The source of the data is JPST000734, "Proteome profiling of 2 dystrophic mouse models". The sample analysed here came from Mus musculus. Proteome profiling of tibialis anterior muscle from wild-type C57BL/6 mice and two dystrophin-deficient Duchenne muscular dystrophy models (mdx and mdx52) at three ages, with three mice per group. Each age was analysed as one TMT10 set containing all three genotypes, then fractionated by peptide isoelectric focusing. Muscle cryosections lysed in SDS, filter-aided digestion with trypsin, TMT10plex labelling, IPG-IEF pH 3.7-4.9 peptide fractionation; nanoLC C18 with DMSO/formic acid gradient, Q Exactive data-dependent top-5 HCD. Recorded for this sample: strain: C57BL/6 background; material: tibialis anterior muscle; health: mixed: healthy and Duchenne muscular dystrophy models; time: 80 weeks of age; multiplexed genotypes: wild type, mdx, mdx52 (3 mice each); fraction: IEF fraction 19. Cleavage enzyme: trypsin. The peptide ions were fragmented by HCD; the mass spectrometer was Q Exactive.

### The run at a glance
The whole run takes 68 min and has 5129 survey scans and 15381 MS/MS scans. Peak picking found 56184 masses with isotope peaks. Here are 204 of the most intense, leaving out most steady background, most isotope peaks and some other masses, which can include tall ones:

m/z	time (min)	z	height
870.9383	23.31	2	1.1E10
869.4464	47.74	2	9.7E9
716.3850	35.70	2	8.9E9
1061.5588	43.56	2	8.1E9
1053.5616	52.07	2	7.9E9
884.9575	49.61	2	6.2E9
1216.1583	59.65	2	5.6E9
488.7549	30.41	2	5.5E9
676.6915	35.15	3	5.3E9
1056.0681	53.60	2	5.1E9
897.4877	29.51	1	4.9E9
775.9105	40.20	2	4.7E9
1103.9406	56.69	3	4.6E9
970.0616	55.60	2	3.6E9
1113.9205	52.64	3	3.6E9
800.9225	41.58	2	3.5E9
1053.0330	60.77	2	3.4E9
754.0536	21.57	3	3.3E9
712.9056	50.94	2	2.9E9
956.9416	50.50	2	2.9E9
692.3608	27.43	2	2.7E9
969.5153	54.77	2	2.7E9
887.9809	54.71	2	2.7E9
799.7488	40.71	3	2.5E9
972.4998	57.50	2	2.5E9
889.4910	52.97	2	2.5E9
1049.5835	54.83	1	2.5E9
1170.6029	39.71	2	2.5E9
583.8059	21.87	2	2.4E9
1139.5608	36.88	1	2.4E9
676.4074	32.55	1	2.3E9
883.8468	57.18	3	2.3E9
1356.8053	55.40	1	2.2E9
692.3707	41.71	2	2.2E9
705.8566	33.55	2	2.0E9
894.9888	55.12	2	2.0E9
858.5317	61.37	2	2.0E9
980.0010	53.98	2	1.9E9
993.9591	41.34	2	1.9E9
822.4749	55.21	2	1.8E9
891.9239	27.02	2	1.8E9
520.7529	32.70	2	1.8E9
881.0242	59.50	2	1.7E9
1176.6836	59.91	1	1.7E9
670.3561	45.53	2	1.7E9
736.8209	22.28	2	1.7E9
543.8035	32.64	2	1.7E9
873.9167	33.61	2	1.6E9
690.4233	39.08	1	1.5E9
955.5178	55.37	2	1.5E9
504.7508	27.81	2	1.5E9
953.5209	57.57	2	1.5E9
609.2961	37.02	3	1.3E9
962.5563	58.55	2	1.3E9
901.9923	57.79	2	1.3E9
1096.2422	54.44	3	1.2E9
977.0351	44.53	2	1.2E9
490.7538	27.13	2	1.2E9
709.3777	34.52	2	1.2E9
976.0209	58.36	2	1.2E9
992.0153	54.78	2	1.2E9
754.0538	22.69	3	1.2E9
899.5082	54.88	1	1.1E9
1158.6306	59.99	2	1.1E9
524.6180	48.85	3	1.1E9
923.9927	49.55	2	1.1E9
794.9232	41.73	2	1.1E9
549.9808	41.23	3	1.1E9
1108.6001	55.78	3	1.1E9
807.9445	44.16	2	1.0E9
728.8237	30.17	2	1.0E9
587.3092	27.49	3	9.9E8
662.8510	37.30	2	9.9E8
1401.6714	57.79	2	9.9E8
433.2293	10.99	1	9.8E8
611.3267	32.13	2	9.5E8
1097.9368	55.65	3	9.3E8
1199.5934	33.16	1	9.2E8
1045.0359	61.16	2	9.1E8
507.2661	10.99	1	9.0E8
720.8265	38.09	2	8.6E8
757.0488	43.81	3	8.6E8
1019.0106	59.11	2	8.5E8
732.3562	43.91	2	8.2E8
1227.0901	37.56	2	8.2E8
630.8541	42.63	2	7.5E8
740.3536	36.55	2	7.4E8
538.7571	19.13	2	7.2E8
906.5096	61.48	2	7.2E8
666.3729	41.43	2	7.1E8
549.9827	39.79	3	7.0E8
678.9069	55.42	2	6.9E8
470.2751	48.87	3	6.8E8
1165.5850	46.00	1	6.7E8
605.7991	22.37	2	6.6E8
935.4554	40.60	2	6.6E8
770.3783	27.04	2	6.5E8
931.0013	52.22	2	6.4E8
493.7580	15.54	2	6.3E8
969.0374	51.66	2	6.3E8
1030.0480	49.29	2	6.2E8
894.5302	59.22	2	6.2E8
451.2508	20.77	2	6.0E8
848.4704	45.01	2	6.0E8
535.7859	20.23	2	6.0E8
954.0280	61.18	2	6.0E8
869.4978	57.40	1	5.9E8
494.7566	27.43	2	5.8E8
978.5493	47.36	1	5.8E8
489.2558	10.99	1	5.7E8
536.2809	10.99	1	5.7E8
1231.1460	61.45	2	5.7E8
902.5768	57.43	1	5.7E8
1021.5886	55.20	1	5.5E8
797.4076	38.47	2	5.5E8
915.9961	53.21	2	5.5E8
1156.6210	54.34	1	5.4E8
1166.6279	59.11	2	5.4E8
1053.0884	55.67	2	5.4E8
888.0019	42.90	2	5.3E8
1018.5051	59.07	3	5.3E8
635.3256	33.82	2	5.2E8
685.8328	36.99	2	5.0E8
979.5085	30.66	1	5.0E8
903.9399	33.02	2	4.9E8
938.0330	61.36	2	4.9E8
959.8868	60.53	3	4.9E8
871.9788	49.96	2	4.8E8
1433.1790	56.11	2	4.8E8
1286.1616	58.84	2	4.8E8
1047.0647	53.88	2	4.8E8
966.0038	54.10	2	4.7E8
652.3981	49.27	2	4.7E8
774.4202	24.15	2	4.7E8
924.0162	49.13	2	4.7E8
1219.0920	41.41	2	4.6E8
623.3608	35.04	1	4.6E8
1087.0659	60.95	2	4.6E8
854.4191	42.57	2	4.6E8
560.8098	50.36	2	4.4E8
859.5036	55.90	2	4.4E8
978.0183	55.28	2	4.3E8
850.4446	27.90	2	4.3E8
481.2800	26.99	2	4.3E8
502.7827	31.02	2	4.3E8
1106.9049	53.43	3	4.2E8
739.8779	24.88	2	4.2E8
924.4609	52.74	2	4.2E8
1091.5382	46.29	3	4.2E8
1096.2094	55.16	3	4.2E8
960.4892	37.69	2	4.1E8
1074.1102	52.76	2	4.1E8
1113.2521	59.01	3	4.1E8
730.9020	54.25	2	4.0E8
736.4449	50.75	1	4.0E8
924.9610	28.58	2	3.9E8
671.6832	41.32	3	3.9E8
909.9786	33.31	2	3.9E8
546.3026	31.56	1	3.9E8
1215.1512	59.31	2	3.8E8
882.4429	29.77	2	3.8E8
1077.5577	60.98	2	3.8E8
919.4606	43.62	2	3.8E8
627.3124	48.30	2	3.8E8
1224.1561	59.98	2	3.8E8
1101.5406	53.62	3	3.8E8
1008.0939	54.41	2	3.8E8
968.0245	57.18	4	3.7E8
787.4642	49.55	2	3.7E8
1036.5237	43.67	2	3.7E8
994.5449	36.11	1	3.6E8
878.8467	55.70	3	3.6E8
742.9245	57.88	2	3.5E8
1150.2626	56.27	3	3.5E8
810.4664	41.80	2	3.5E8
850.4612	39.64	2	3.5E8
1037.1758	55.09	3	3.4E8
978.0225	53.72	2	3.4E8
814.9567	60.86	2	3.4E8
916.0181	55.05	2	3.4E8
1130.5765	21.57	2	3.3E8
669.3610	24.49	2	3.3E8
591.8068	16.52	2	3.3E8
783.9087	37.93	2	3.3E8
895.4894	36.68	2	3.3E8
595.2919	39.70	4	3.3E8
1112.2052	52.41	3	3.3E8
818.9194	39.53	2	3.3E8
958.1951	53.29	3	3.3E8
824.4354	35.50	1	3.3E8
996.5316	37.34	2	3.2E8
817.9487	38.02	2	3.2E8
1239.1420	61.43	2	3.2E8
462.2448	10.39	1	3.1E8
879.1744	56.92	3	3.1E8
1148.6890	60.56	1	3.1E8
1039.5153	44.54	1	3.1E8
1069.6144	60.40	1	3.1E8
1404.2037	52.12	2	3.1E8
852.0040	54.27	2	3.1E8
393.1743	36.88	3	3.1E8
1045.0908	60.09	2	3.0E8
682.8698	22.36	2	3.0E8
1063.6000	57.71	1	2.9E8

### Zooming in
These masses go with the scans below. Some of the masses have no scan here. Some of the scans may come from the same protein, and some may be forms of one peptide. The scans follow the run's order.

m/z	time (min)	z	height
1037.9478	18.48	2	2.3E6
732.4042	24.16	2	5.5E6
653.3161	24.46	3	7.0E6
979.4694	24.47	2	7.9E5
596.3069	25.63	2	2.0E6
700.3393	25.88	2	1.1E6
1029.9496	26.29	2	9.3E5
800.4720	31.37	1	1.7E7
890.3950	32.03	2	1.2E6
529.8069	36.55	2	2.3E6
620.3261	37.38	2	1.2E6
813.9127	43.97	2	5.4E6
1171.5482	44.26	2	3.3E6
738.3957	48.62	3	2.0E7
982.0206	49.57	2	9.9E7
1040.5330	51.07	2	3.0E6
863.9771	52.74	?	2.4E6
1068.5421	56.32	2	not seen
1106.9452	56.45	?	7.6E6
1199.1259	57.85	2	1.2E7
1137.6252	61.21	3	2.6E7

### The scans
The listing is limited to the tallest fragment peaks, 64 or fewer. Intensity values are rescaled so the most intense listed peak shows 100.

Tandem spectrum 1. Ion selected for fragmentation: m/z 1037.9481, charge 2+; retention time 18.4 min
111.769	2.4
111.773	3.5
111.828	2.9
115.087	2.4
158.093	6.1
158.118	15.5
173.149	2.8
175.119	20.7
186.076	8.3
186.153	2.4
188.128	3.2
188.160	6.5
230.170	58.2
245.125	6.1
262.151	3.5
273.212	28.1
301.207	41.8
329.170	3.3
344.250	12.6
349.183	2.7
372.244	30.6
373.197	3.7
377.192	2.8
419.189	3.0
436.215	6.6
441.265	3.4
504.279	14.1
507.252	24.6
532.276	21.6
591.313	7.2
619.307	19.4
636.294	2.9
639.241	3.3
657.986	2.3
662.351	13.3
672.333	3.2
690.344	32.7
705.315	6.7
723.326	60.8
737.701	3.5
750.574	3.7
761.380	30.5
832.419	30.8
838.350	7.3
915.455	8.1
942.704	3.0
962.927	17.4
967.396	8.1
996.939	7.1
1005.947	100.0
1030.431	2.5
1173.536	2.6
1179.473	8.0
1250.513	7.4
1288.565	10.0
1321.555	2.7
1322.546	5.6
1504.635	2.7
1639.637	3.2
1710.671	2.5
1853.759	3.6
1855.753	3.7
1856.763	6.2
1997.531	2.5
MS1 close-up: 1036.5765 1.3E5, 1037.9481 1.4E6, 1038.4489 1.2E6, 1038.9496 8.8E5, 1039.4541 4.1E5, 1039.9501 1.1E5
Marked peaks: y1 +R = 175.12; y2 +S = 262.15; y3 +S = 349.18; y4 +S = 436.22; y5 +A = 507.25; y6 +E = 636.29; y7 +S = 723.33; y8 +D = 838.35; y9 +E = 967.40; b1 +[+229.1629]-A = 301.21; b2 +A = 372.24; b3 +C[+57.0215] = 532.28; b4 +S = 619.31; b5 +A = 690.34; b6 +A = 761.38; b7 +A = 832.42; y1-NH3 = 158.09; y2-NH3 = 245.13; y4-NH3 = 419.19; y7-H2O = 705.32; y11-CH4SO = 1179.47; y12-CH4SO = 1250.51; y13-CH4SO = 1321.56; b5-H2O = 672.33; b8-CH4SO = 915.46; b10-CH4SO = 1173.54; b11-CH4SO = 1288.57; b13-CH4SO = 1504.64; a1 = 273.21; a2 = 344.25; a3 = 504.28; a4 = 591.31; a5 = 662.35; precursor-CH4SO++ = 1005.95; whole tag = 230.17
First choice: [+229.1629]-AAC[+57.0215]SAAAM[+15.9949]EEDSEASSSR [0.99]
From: Ubiquitin-protein ligase E3A (Ube3a, O08759)

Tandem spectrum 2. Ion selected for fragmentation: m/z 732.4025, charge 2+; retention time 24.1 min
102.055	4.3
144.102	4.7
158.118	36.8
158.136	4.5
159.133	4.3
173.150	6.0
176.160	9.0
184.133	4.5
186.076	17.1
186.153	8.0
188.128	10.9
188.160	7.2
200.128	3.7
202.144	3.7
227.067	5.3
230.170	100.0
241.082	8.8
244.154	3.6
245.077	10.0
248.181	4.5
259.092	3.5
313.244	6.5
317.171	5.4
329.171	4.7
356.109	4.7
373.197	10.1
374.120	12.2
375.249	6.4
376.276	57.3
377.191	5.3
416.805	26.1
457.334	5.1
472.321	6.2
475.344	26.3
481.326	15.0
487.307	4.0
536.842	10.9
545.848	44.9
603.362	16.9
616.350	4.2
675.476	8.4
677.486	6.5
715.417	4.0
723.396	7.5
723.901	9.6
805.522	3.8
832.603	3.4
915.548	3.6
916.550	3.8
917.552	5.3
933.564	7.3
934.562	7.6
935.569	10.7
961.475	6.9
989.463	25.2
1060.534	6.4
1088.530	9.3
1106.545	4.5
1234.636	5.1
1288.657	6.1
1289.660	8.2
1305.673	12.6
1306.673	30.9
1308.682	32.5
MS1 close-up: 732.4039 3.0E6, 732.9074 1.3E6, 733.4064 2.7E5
Marked peaks: y1 +K[+229.1629] = 376.28; y2 +V = 475.34; y3 +K[+229.1629] = 832.60; y4++ +E = 481.33; y5++ +E = 545.85; y6++ +D = 603.36; b2 +[+42.0106]-SE = 259.09; b3 +D = 374.12; b6 +EEK[+229.1629] = 989.46; b7 +V = 1088.53; y2-H2O = 457.33; y4-H2O++ = 472.32; y5-H2O++ = 536.84; b2-H2O = 241.08; b3-H2O = 356.11; a1 = 102.06; a7 = 1060.53; precursor-H2O++ = 723.40; int. EEK[+229.1629] = 616.35; int. EEK[+229.1629]V = 715.42; whole tag = 230.17; precursor-H2O++ M+1 = 723.90
First choice: [+42.0106]-SEDEEK[+229.1629]VK[+229.1629] [0.99]
From: Syntaxin-17 (Stx17, Q9D0I4)

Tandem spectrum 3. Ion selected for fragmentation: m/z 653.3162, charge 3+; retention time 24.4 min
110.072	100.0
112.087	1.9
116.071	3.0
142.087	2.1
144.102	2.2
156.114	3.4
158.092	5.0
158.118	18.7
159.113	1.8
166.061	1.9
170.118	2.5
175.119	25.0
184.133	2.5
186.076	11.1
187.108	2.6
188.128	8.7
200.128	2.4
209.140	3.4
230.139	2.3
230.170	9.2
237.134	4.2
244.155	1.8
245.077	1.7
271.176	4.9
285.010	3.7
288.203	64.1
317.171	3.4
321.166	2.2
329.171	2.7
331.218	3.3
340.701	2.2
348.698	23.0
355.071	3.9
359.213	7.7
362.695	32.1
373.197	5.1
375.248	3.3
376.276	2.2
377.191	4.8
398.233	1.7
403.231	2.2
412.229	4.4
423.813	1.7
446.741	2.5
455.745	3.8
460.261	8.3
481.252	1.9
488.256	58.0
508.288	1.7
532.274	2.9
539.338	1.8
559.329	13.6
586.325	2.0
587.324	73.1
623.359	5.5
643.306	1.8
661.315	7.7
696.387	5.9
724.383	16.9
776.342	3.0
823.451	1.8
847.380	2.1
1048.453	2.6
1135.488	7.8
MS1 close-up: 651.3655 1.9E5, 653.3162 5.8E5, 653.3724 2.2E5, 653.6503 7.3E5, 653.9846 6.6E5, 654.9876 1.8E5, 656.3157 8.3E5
Marked peaks: y1 +R = 175.12; y2 +I = 288.20; y3 +D = 403.23; y4 +E = 532.27; y5 +E = 661.32; y6 +D = 776.34; y7 +A = 847.38; y9 +SN = 1048.45; y10 +S = 1135.49; b1 +[+229.1629]-E = 359.21; b2 +E = 488.26; b3 +V = 587.32; b4 +H = 724.38; b4++ = 362.70; b5 +V = 823.45; b5++ = 412.23; b6++ +S = 455.75; y1-NH3 = 158.09; y2-NH3 = 271.18; y5-H2O = 643.31; b6-H2O++ = 446.74; a1 = 331.22; a2 = 460.26; a3 = 559.33; a4 = 696.39; int. VS-CO = 159.11; int. VS = 187.11; int. VH-CO = 209.14; int. VH = 237.13; int. DE = 245.08; imm. H = 110.07; imm. R-NH3 = 112.09; whole tag = 230.17
First choice: [+229.1629]-EEVHVSSNADEEDIR [0.99]
From: Isocitrate dehydrogenase [NAD] subunit gamma 1, mitochondrial (Idh3g, P70404)

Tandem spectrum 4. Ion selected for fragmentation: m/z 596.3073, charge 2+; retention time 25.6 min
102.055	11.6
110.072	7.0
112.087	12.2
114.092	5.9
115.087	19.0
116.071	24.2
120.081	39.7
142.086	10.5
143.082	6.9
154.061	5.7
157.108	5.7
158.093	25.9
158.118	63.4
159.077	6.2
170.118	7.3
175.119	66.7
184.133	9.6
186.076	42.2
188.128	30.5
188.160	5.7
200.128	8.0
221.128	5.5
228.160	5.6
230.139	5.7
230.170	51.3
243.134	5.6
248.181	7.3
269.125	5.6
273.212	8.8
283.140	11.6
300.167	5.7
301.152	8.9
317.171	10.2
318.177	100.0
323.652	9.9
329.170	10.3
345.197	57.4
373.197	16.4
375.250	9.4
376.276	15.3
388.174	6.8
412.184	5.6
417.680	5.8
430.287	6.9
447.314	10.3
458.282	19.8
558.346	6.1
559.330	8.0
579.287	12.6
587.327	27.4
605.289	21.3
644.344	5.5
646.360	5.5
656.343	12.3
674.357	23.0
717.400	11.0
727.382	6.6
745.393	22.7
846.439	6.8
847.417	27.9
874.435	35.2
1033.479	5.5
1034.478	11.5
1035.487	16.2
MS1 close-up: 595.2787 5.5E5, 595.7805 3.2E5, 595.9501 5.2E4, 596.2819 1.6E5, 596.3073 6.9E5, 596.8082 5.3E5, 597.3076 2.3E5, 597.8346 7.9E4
Marked peaks: y1 +R = 175.12; y2 +E[+14.0157] = 318.18; y5 +SAE = 605.29; y7 +LE = 847.42; b1 +[+229.1629]-D = 345.20; b2 +L = 458.28; b3 +E = 587.33; b4 +S = 674.36; b5 +A = 745.39; b6 +E = 874.44; y1-H2O = 157.11; y1-NH3 = 158.09; y2-H2O = 300.17; y2-NH3 = 301.15; b4-H2O = 656.34; b5-H2O = 727.38; a2 = 430.29; a3 = 559.33; a4 = 646.36; a5 = 717.40; a6 = 846.44; int. SA = 159.08; int. LE = 243.13; imm. E = 102.06; imm. R-NH3 = 112.09; whole tag = 230.17
First choice: [+229.1629]-DLESAEE[+14.0157]R [0.90]
From: 26S proteasome non-ATPase regulatory subunit 3 (Psmd3, P14685)

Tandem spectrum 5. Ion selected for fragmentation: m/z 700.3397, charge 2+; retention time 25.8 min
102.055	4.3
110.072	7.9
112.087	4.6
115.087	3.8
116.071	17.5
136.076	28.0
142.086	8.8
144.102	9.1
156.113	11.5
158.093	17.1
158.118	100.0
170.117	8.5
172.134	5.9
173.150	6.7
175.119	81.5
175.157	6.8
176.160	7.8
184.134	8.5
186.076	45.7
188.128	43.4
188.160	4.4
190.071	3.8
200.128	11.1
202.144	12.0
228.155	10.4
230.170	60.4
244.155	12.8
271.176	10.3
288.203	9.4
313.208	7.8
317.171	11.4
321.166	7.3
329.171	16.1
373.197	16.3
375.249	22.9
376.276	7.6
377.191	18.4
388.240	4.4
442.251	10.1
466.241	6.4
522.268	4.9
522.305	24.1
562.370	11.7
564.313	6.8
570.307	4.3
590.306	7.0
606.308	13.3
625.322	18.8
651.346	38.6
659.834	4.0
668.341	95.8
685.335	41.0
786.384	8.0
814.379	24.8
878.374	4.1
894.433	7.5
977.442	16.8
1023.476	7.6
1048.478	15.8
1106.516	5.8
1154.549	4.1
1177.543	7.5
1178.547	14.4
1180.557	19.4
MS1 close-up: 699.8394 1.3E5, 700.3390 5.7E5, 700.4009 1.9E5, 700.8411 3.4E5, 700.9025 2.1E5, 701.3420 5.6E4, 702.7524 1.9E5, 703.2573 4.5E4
Marked peaks: y1 +R = 175.12; y2 +L = 288.20; y4 +YA = 522.31; y5 +E = 651.35; y7 +QD = 894.43; y8 +E = 1023.48; b5 = 878.37; y1-NH3 = 158.09; y2-NH3 = 271.18; y5-H2O++ = 317.17; b2-CH4SO = 442.25; b3-CH4SO = 570.31; b4-CH4SO = 685.34; b5-CH4SO = 814.38; b6-CH4SO = 977.44; b7-CH4SO = 1048.48; a3 = 606.31; precursor-CH4SO++ = 668.34; imm. E = 102.06; imm. R-NH3 = 112.09; imm. Y = 136.08; whole tag = 230.17
First choice: [+229.1629]-M[+15.9949]EQDEYALR [0.99]
From: Trifunctional enzyme subunit beta, mitochondrial (Hadhb, Q99JY0)

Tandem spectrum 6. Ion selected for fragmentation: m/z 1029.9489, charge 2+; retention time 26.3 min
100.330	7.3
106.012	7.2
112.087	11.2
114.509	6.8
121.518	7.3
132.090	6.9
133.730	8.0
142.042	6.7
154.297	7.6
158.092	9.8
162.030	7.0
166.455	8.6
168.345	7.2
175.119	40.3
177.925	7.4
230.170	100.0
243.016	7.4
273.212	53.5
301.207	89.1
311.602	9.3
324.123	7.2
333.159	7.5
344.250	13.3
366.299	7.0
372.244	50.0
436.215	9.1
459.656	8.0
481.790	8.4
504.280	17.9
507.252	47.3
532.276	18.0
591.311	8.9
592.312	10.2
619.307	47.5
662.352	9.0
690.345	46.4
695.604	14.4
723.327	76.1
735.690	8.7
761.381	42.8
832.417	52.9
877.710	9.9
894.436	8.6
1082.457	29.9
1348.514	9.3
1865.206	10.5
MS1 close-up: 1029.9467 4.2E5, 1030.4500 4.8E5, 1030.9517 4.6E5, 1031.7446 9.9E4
Against scan 1, the neutral mass is about 16.00 Da lighter. The peaks in common include scan 1's b4, b5, b6, b7, y1, y4, y5 and y7.
Marked peaks: y1 +R = 175.12; y4 +SSS = 436.22; y5 +A = 507.25; y7 +SE = 723.33; b1 +[+229.1629]-A = 301.21; b2 +A = 372.24; b3 +C[+57.0215] = 532.28; b4 +S = 619.31; b5 +A = 690.35; b6 +A = 761.38; b7 +A = 832.42; y1-NH3 = 158.09; a1 = 273.21; a2 = 344.25; a3 = 504.28; a4 = 591.31; a5 = 662.35; imm. R-NH3 = 112.09; whole tag = 230.17
First choice: [+229.1629]-AAC[+57.0215]SAAAMEEDSEASSSR [0.99]
From: Ubiquitin-protein ligase E3A (Ube3a, O08759)

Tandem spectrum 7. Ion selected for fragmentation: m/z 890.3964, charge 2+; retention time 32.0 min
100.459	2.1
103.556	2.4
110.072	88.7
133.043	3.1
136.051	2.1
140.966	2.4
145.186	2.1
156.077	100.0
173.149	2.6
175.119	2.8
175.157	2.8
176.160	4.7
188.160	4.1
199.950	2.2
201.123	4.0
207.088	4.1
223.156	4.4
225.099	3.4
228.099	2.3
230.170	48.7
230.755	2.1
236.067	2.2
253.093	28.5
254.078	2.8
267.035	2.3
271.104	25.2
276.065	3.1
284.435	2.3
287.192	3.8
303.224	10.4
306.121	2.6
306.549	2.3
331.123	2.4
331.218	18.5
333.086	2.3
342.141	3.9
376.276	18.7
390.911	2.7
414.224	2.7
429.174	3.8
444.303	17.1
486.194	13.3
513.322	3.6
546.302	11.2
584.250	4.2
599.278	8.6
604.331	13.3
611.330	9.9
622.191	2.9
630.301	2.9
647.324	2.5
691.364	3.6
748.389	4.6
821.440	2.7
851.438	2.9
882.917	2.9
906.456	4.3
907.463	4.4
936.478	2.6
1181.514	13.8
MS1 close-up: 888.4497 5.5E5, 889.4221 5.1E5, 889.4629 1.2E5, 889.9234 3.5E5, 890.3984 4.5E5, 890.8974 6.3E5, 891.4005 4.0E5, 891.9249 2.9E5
Marked peaks: y1 +H = 156.08; y2 +D = 271.10; y3 +A = 342.14; y4 +S = 429.17; y5 +G = 486.19; y6 +L = 599.28; b1 +[+229.1629]-T = 331.22; b2 +L = 444.30; b3 +C[+57.0215] = 604.33; b4 +S = 691.36; b5 +G = 748.39; b7 +TG = 906.46; b9 +C[+57.0215]D = 1181.51; y2-H2O = 253.09; a1 = 303.22; int. C[+57.0215]D = 276.07; int. GSAD = 331.12; int. GC[+57.0215]D = 333.09; imm. H = 110.07; imm. C(cam) = 133.04; whole tag = 230.17; b7 M+1 = 907.46
First choice: [+229.1629]-TLC[+57.0215]SGTGC[+57.0215]DLGSADH [0.99]
From: Diphthine methyltransferase (Dph7, Q9CYU6)

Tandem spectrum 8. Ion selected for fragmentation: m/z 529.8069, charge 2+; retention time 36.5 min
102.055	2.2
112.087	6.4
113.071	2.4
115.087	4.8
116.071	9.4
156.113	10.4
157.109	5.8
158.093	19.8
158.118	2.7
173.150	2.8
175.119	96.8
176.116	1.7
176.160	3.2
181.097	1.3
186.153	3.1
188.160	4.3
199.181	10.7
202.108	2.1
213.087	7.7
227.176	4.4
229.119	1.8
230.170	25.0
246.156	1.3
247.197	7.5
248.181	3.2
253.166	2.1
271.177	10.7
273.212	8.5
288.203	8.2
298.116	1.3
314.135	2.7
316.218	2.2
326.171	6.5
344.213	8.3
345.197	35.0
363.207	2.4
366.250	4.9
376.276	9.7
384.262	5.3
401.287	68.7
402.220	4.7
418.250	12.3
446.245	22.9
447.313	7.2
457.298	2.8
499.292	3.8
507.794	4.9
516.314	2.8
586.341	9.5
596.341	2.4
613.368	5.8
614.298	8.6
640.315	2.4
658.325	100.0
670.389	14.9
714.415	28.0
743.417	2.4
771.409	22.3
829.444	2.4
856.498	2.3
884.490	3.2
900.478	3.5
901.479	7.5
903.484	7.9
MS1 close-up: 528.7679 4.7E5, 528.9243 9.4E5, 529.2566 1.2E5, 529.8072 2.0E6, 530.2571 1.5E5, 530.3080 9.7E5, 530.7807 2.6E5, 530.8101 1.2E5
Marked peaks: none made
First choice: no peptide assigned

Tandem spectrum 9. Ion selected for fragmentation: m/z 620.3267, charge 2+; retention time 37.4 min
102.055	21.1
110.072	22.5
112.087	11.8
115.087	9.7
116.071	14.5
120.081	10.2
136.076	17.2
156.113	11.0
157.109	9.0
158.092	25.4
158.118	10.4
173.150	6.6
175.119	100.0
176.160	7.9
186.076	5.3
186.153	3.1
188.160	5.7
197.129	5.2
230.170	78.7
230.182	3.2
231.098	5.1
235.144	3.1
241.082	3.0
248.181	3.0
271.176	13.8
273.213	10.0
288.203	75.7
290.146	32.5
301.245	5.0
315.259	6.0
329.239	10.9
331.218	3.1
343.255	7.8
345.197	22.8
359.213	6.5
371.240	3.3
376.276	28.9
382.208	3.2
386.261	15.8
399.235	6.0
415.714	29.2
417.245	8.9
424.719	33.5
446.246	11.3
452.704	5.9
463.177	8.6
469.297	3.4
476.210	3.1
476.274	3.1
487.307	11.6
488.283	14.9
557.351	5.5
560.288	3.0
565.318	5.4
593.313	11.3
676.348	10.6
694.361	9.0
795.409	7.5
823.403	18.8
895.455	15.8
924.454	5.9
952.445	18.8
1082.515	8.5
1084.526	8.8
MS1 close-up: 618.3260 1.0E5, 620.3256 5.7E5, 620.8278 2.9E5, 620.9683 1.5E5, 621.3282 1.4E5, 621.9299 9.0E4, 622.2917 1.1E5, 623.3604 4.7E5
Marked peaks: y1 +R = 175.12; y2 +L = 288.20; y3 +E = 417.25; y7 = 895.46; b1 +[+229.1629]-D = 345.20; b2 +T = 446.25; b3 +F = 593.31; b4 +T = 694.36; b5 +E = 823.40; b6 +E = 952.45; y1-H2O = 157.11; y1-NH3 = 158.09; y2-NH3 = 271.18; y3-H2O = 399.24; b4-H2O = 676.35; a3 = 565.32; a5 = 795.41; a6 = 924.45; int. TE = 231.10; imm. E = 102.06; imm. R-NH3 = 112.09; imm. F = 120.08; whole tag = 230.17
First choice: [+229.1629]-DTFTEELR [0.99]
From: Ncbp2 antisense 2 (head to head) (Ncbp2as2, A0A0J9YTR2)

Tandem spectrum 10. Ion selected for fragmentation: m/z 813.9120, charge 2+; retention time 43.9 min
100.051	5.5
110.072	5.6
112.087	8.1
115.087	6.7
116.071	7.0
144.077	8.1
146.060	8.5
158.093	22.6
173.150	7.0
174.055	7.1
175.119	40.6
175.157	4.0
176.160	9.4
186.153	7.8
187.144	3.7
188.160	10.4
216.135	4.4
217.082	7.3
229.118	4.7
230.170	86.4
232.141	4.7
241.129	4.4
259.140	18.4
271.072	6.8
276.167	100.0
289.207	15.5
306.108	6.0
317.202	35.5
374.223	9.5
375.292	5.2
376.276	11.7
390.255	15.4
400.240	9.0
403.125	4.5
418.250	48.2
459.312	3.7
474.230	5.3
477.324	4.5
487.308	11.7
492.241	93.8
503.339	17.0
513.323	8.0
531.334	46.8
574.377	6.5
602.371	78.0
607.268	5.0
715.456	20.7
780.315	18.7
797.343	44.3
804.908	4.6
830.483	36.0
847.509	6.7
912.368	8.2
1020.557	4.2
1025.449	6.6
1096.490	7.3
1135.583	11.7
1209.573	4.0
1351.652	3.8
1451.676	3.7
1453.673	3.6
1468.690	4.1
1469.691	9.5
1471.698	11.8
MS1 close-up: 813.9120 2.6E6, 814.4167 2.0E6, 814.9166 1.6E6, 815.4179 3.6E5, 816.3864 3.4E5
Marked peaks: y1 +R = 175.12; y2 +T = 276.17; y4 +SE = 492.24; y5 +D = 607.27; y6 +W[+3.9949] = 797.34; y7 +D = 912.37; y8 +I = 1025.45; y9 +A = 1096.49; y10 +L = 1209.57; b1 +[+229.1629]-S = 317.20; b2 +T = 418.25; b3 +L = 531.33; b4 +A = 602.37; b5 +I = 715.46; b6 +D = 830.48; b7 +W[+3.9949] = 1020.56; b8 +D = 1135.58; b10 +SE = 1351.65; y1-NH3 = 158.09; y2-NH3 = 259.14; y4-H2O = 474.23; y6-NH3 = 780.32; b2-H2O = 400.24; b3-H2O = 513.32; a1 = 289.21; a2 = 390.26; a3 = 503.34; a4 = 574.38; precursor-H2O++ = 804.91; int. SE = 217.08; int. ID = 229.12; int. DW[+3.9949] = 306.11; imm. R-NH3 = 112.09; whole tag = 230.17
First choice: [+229.1629]-STLAIDW[+3.9949]DSETR [0.90]
From: Ubiquitin carboxyl-terminal hydrolase 4 (Usp4, P35123)

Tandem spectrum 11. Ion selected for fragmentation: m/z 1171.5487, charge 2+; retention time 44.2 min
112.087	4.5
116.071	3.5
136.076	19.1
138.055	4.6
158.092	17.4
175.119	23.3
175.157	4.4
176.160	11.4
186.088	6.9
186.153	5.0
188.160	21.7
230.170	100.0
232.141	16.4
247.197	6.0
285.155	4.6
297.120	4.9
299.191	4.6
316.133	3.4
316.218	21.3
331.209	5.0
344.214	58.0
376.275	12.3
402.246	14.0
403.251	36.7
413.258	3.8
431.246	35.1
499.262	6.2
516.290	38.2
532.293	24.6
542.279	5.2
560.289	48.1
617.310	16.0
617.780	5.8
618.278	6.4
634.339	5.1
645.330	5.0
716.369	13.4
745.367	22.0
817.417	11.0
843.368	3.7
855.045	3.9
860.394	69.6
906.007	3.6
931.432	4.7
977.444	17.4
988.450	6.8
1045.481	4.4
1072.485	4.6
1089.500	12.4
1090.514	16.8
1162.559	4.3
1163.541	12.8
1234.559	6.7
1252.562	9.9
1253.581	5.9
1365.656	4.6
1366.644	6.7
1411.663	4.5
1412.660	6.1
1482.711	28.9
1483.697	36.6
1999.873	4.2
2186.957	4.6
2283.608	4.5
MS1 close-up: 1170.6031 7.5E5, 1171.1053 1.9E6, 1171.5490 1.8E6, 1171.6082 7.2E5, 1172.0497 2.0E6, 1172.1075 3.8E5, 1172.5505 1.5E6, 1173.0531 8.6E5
Marked peaks: y1 +R = 175.12; y2 +G = 232.14; y3 +V = 331.21; y4 +A = 402.25; y5 +N = 516.29; y6 +E = 645.33; y7 +A = 716.37; y8 +T = 817.42; y9 +C[+57.0215] = 977.44; y13 = 1411.66; y14 +A = 1482.71; b1 +[+229.1629]-N = 344.21; b2 +S = 431.25; b3 +E = 560.29; b4 +G = 617.31; b5 +Q = 745.37; b6 +D = 860.39; b7 +A = 931.43; b8 +G = 988.45; b9 +T = 1089.50; b10 +Y = 1252.56; b11 +I = 1365.66; y1-NH3 = 158.09; y5-NH3 = 499.26; b3-H2O = 542.28; b6-NH3 = 843.37; b10-H2O = 1234.56; a1 = 316.22; a2 = 403.25; a3 = 532.29; int. GQ = 186.09; int. NAV = 285.16; imm. R-NH3 = 112.09; imm. Y = 136.08; whole tag = 230.17; y13 M+1 = 1412.66
First choice: [+229.1629]-NSEGQDAGTYIC[+57.0215]TAENAVGR [0.99]
From: Hemicentin-2 (Hmcn2, A2AJ76)

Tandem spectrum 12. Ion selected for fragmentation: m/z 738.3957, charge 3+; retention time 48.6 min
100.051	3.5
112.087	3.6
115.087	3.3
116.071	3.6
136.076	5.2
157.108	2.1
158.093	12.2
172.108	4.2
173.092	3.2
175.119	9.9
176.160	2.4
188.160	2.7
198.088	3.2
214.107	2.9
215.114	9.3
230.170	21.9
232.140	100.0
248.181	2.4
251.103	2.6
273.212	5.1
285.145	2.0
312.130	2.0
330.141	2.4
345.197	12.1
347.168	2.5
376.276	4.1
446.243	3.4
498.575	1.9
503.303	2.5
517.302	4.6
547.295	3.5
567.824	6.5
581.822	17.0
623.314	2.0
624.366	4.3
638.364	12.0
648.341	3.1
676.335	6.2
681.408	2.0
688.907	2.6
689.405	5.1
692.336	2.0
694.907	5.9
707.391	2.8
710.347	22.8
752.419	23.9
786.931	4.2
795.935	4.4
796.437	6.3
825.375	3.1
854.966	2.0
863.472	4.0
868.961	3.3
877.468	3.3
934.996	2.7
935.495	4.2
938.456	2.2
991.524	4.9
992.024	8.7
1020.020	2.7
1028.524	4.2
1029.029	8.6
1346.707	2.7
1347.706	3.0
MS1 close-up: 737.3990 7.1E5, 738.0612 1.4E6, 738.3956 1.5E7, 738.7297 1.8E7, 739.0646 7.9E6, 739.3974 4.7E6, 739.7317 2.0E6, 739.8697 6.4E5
Marked peaks: y1 +R = 175.12; y2 +G = 232.14; y3 +D = 347.17; y5 +YI = 623.31; y6 +S = 710.35; y7 +D = 825.38; y8 +L = 938.46; y14++ = 935.00; b1 +[+229.1629]-D = 345.20; b2 +T = 446.24; b3 +T = 547.30; b4 +E = 676.34; b5++ +K[+229.1629] = 517.30; b6++ +E = 581.82; b7++ +L = 638.36; b8++ +L = 694.91; b9++ +D = 752.42; b10++ +S = 795.94; b11++ +Y = 877.47; b13++ +ID = 991.52; y1-H2O = 157.11; y1-NH3 = 158.09; y2-NH3 = 215.11; y3-NH3 = 330.14; y6-H2O = 692.34; b10-H2O++ = 786.93; b11-NH3++ = 868.96; a4 = 648.34; int. SY = 251.10; int. TTEK[+229.1629] = 689.41; imm. R-NH3 = 112.09; imm. Y = 136.08; whole tag = 230.17; b10++ M+1 = 796.44; y14++ M+1 = 935.50; b13++ M+1 = 992.02
First choice: [+229.1629]-DTTEK[+229.1629]ELLDSYIDGR [0.99]
From: Prothrombin (F2, P19221)

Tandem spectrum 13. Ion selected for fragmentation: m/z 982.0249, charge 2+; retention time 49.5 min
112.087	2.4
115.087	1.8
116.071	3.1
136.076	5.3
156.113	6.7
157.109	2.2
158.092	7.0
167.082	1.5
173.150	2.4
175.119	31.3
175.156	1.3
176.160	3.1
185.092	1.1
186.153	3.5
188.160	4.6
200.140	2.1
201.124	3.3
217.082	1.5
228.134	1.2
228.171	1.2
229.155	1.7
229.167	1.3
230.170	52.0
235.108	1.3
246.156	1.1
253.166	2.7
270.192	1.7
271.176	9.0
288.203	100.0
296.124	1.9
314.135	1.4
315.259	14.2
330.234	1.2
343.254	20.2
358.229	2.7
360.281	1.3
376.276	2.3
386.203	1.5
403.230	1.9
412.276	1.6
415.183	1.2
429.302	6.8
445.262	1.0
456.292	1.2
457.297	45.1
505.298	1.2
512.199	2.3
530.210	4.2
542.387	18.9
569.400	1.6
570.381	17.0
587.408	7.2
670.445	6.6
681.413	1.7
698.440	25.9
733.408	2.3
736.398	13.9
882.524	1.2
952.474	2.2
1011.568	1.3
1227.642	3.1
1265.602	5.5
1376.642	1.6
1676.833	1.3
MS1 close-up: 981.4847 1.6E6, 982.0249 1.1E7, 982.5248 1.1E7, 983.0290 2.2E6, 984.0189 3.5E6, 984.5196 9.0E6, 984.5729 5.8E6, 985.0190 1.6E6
Marked peaks: y1 +R = 175.12; y2 +I = 288.20; y3 +D = 403.23; y6 +YAV = 736.40; y8 +TD = 952.47; y11 +PSE = 1265.60; b1 +[+229.1629]-L = 343.25; b2 +N = 457.30; b3 +I = 570.38; b4 +Q = 698.44; b6 +PS = 882.52; b7 +E = 1011.57; b9 +TD = 1227.64; y1-H2O = 157.11; y1-NH3 = 158.09; y2-H2O = 270.19; y2-NH3 = 271.18; y3-NH3 = 386.20; y12-NH3 = 1376.64; b4-NH3 = 681.41; a1 = 315.26; a2 = 429.30; a3 = 542.39; a4 = 670.45; int. PS-H2O = 167.08; int. PS = 185.09; int. NI-CO = 200.14; int. SE = 217.08; int. NI = 228.13; int. YA = 235.11; int. PSE-H2O = 296.12; int. PSE = 314.14; int. PSET = 415.18; int. PSETD = 530.21; imm. R-NH3 = 112.09; imm. Y = 136.08; whole tag = 230.17
First choice: [+229.1629]-LNIQPSETDYAVDIR [0.99]
From: UDP-glucose:glycoprotein glucosyltransferase 1 (Uggt1, Q6P5E4)

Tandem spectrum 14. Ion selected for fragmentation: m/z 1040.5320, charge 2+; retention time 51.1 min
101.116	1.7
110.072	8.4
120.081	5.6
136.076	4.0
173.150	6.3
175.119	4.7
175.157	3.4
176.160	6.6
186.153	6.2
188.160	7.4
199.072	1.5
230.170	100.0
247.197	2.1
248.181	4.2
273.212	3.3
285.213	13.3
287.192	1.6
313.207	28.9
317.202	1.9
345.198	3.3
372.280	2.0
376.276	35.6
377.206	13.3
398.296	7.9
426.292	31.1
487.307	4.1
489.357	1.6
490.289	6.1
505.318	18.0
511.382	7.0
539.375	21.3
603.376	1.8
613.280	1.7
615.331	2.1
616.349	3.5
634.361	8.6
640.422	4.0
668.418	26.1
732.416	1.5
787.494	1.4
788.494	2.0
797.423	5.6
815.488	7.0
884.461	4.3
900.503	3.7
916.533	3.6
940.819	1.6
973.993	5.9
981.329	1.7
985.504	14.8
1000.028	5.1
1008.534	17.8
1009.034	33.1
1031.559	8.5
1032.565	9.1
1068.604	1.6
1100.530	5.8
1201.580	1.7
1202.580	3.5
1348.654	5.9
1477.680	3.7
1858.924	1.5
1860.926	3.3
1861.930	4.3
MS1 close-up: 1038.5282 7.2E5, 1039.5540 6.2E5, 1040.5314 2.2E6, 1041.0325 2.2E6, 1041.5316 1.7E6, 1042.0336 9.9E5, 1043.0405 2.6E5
Marked peaks: y1 +K[+229.1629] = 376.28; y2 +E = 505.32; y3 +E = 634.36; y4 +Y = 797.42; y5 +S = 884.46; y6 +T = 985.50; y7 +D = 1100.53; y8 +T = 1201.58; y9 +F = 1348.65; y10 +E = 1477.68; b1 +[+229.1629]-M[+15.9949] = 377.21; b2 +L = 490.29; b3 +L = 603.38; b4 +E = 732.42; y2-H2O = 487.31; y3-H2O = 616.35; b2-CH4SO = 426.29; b3-CH4SO = 539.38; b4-CH4SO = 668.42; b5-CH4SO = 815.49; b6-CH4SO = 916.53; b7-CH4SO = 1031.56; precursor-CH4SO++ = 1008.53; imm. F = 120.08; imm. Y = 136.08; whole tag = 230.17; precursor-CH4SO++ M+1 = 1009.03; b7-CH4SO M+1 = 1032.57
First choice: [+229.1629]-M[+15.9949]LLEFTDTSYEEK[+229.1629] [0.99]
From: Glutathione S-transferase Mu 5 (Gstm5, P48774)

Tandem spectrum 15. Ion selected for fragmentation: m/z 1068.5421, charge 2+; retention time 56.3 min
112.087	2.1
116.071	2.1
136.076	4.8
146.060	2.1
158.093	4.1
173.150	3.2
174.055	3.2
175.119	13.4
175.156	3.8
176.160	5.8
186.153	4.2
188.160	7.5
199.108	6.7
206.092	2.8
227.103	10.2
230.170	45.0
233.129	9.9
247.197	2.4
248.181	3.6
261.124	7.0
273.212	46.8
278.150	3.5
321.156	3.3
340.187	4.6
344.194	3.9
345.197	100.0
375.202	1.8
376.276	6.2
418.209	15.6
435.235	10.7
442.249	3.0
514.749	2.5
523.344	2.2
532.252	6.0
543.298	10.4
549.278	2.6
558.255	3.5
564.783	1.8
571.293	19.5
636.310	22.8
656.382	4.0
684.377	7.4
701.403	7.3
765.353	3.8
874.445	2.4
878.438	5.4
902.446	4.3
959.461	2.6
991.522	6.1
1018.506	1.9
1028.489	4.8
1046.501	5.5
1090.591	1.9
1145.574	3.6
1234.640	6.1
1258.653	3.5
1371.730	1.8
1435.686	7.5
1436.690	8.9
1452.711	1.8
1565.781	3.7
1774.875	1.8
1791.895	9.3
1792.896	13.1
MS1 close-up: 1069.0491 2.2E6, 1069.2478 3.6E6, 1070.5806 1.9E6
Marked peaks: y1 +R = 175.12; y3 +PY = 435.24; y4 +N = 549.28; y5 +S = 636.31; y6 +E = 765.35; y7 +L = 878.44; y8 +L = 991.52; y9 +V = 1090.59; y11 +GS = 1234.64; y12 +W[+31.9898] = 1452.71; y15 +PEL = 1791.90; b1 +[+229.1629]-D = 345.20; b2 +P = 442.25; b3 +E = 571.29; b4 +L = 684.38; b5 +W[+31.9898] = 902.45; b6 +G = 959.46; b7 +S = 1046.50; b8 +V = 1145.57; b9 +L = 1258.65; b10 +L = 1371.73; y1-NH3 = 158.09; y2-NH3 = 321.16; y3-NH3 = 418.21; y4-NH3 = 532.25; y12-NH3 = 1435.69; y15-NH3 = 1774.88; b7-H2O = 1028.49; a3 = 543.30; a4 = 656.38; a5 = 874.45; a7 = 1018.51; int. PE-CO = 199.11; int. PE = 227.10; int. PY-CO = 233.13; int. PY = 261.12; int. PEL = 340.19; int. PELW[+31.9898] = 558.26; imm. R-NH3 = 112.09; imm. Y = 136.08; whole tag = 230.17; y12-NH3 M+1 = 1436.69; y15 M+1 = 1792.90
First choice: [+229.1629]-DPELW[+31.9898]GSVLLESNPYR [0.90]
From: Clathrin heavy chain 1 (Cltc, Q68FD5)

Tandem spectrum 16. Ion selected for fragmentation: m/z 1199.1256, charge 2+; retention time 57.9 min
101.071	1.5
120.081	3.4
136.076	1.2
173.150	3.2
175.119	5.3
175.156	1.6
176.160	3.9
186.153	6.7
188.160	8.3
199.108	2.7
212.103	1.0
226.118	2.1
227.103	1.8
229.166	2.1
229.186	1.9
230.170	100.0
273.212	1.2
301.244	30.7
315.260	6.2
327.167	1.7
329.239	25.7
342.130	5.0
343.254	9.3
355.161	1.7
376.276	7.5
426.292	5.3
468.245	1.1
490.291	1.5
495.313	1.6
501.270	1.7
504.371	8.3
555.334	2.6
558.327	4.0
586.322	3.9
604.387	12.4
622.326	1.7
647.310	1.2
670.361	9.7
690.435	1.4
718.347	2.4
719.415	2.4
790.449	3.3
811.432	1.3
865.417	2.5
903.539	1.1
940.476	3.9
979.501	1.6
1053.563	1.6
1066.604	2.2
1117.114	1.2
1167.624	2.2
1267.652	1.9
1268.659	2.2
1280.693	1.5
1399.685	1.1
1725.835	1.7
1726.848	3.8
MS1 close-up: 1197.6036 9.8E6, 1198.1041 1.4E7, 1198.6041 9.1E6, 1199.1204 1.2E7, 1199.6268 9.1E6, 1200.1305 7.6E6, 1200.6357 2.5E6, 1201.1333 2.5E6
Marked peaks: y1 +K[+229.1629] = 376.28; y2 +K[+100.0160] = 604.39; y3 +D = 719.42; y4 +A = 790.45; y5 +I = 903.54; y6 +Y = 1066.60; y8 +VD = 1280.69; b1 +[+229.1629]-L = 343.25; b2 +M[+15.9949] = 490.29; b2-CH4SO = 426.29; b3-CH4SO = 586.32; b5-CH4SO = 811.43; b6-CH4SO = 940.48; b7-CH4SO = 1053.56; b9-CH4SO = 1267.65; a1 = 315.26; a3 = 622.33; imm. Q = 101.07; imm. Y = 136.08; whole tag = 230.17; b9-CH4SO M+1 = 1268.66
First choice: [+229.1629]-LM[+15.9949]C[+57.0215]PQEIVDYIADK[+100.0160]K[+229.1629] [0.90]
From: Acyl carrier protein, mitochondrial (Ndufab1, Q9CR21)

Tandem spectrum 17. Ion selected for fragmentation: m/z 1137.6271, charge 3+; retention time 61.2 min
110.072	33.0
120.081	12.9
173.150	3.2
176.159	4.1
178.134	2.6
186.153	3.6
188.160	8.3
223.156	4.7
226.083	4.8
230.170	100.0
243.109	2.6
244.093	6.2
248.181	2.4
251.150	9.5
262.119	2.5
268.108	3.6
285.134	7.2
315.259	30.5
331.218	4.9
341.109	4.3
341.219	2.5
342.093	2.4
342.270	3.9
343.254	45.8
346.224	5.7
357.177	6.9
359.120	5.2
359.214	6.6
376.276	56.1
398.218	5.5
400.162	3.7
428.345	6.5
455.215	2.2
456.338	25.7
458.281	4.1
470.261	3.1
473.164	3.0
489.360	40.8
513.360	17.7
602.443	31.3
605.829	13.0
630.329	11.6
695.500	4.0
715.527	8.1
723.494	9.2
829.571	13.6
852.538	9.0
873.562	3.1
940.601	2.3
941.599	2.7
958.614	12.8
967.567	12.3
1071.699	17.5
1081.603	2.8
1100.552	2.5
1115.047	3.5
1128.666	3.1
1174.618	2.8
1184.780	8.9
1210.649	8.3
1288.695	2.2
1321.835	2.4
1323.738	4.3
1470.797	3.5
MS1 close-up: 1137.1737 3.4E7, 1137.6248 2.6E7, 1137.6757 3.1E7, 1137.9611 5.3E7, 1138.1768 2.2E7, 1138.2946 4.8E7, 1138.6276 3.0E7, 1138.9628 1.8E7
Marked peaks: y1 +K[+229.1629] = 376.28; y2 +L = 489.36; y3 +I = 602.44; y4 +I = 715.53; y5 +N = 829.57; y6 +E = 958.61; y7 +L = 1071.70; y8 +L = 1184.78; y9 +H = 1321.84; b1 +[+229.1629]-I = 343.25; b2 +I = 456.34; b3 +G = 513.36; b5 +PL = 723.49; b6 +E = 852.54; b7 +D = 967.57; b8 +N = 1081.60; b9 +E = 1210.65; b10 +L = 1323.74; b11 +F = 1470.80; y6-H2O = 940.60; a1 = 315.26; a2 = 428.35; a5 = 695.50; int. HL-CO = 223.16; int. NE-H2O = 226.08; int. NQ = 243.11; int. NE = 244.09; int. HL = 251.15; int. FN = 262.12; int. FH = 285.13; int. EDN-H2O = 341.11; int. NII = 341.22; int. NEL = 357.18; int. EDN = 359.12; int. FHL = 398.22; int. DFH = 400.16; int. PLED = 455.22; int. LLEN = 470.26; int. NQDD = 473.16; imm. H = 110.07; imm. F = 120.08; whole tag = 230.17; y6-H2O M+1 = 941.60
First choice: [+229.1629]-IIGPLEDNELFNQDDFHLLENIILK[+229.1629] [0.99]
From: UDP-glucose:glycoprotein glucosyltransferase 1 (Uggt1, Q6P5E4)

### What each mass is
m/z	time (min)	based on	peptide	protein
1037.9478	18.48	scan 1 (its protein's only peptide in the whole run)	[+229.1629]-AAC[+57.0215]SAAAM[+15.9949]EEDSEASSSR	Ube3a (rests on one peptide)
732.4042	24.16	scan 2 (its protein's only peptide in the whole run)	[+42.0106]-SEDEEK[+229.1629]VK[+229.1629]	Stx17 (rests on one peptide)
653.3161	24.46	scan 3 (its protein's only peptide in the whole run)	[+229.1629]-EEVHVSSNADEEDIR	Idh3g (rests on one peptide)
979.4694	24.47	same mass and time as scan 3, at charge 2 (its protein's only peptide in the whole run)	[+229.1629]-EEVHVSSNADEEDIR	Idh3g (rests on one peptide)
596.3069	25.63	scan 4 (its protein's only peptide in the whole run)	[+229.1629]-DLESAEE[+14.0157]R	Psmd3 (rests on one peptide)
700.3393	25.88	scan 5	[+229.1629]-M[+15.9949]EQDEYALR	Hadhb
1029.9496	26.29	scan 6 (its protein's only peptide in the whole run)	[+229.1629]-AAC[+57.0215]SAAAMEEDSEASSSR	Ube3a (rests on one peptide)
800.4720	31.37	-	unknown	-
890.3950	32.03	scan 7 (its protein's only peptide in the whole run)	[+229.1629]-TLC[+57.0215]SGTGC[+57.0215]DLGSADH	Dph7 (rests on one peptide)
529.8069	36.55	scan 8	unknown	-
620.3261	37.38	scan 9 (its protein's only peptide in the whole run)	[+229.1629]-DTFTEELR	Ncbp2as2 (rests on one peptide)
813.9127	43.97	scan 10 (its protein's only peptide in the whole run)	[+229.1629]-STLAIDW[+3.9949]DSETR	Usp4 (rests on one peptide)
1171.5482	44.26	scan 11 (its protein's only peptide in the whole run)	[+229.1629]-NSEGQDAGTYIC[+57.0215]TAENAVGR	Hmcn2 (rests on one peptide)
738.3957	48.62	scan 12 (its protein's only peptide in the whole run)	[+229.1629]-DTTEK[+229.1629]ELLDSYIDGR	F2 (rests on one peptide)
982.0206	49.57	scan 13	[+229.1629]-LNIQPSETDYAVDIR	Uggt1
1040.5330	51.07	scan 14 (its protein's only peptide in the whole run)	[+229.1629]-M[+15.9949]LLEFTDTSYEEK[+229.1629]	Gstm5 (rests on one peptide)
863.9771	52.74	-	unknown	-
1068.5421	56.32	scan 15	[+229.1629]-DPELW[+31.9898]GSVLLESNPYR	Cltc
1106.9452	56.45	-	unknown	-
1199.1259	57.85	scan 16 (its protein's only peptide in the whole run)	[+229.1629]-LM[+15.9949]C[+57.0215]PQEIVDYIADK[+100.0160]K[+229.1629]	Ndufab1 (rests on one peptide)
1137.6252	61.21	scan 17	[+229.1629]-IIGPLEDNELFNQDDFHLLENIILK[+229.1629]	Uggt1

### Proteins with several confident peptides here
- Scans 13 and 17: 2 peptides of UDP-glucose:glycoprotein glucosyltransferase 1 (Uggt1, Q6P5E4). These scans cover residues 440-454 and 899-923 of its 1551 residues.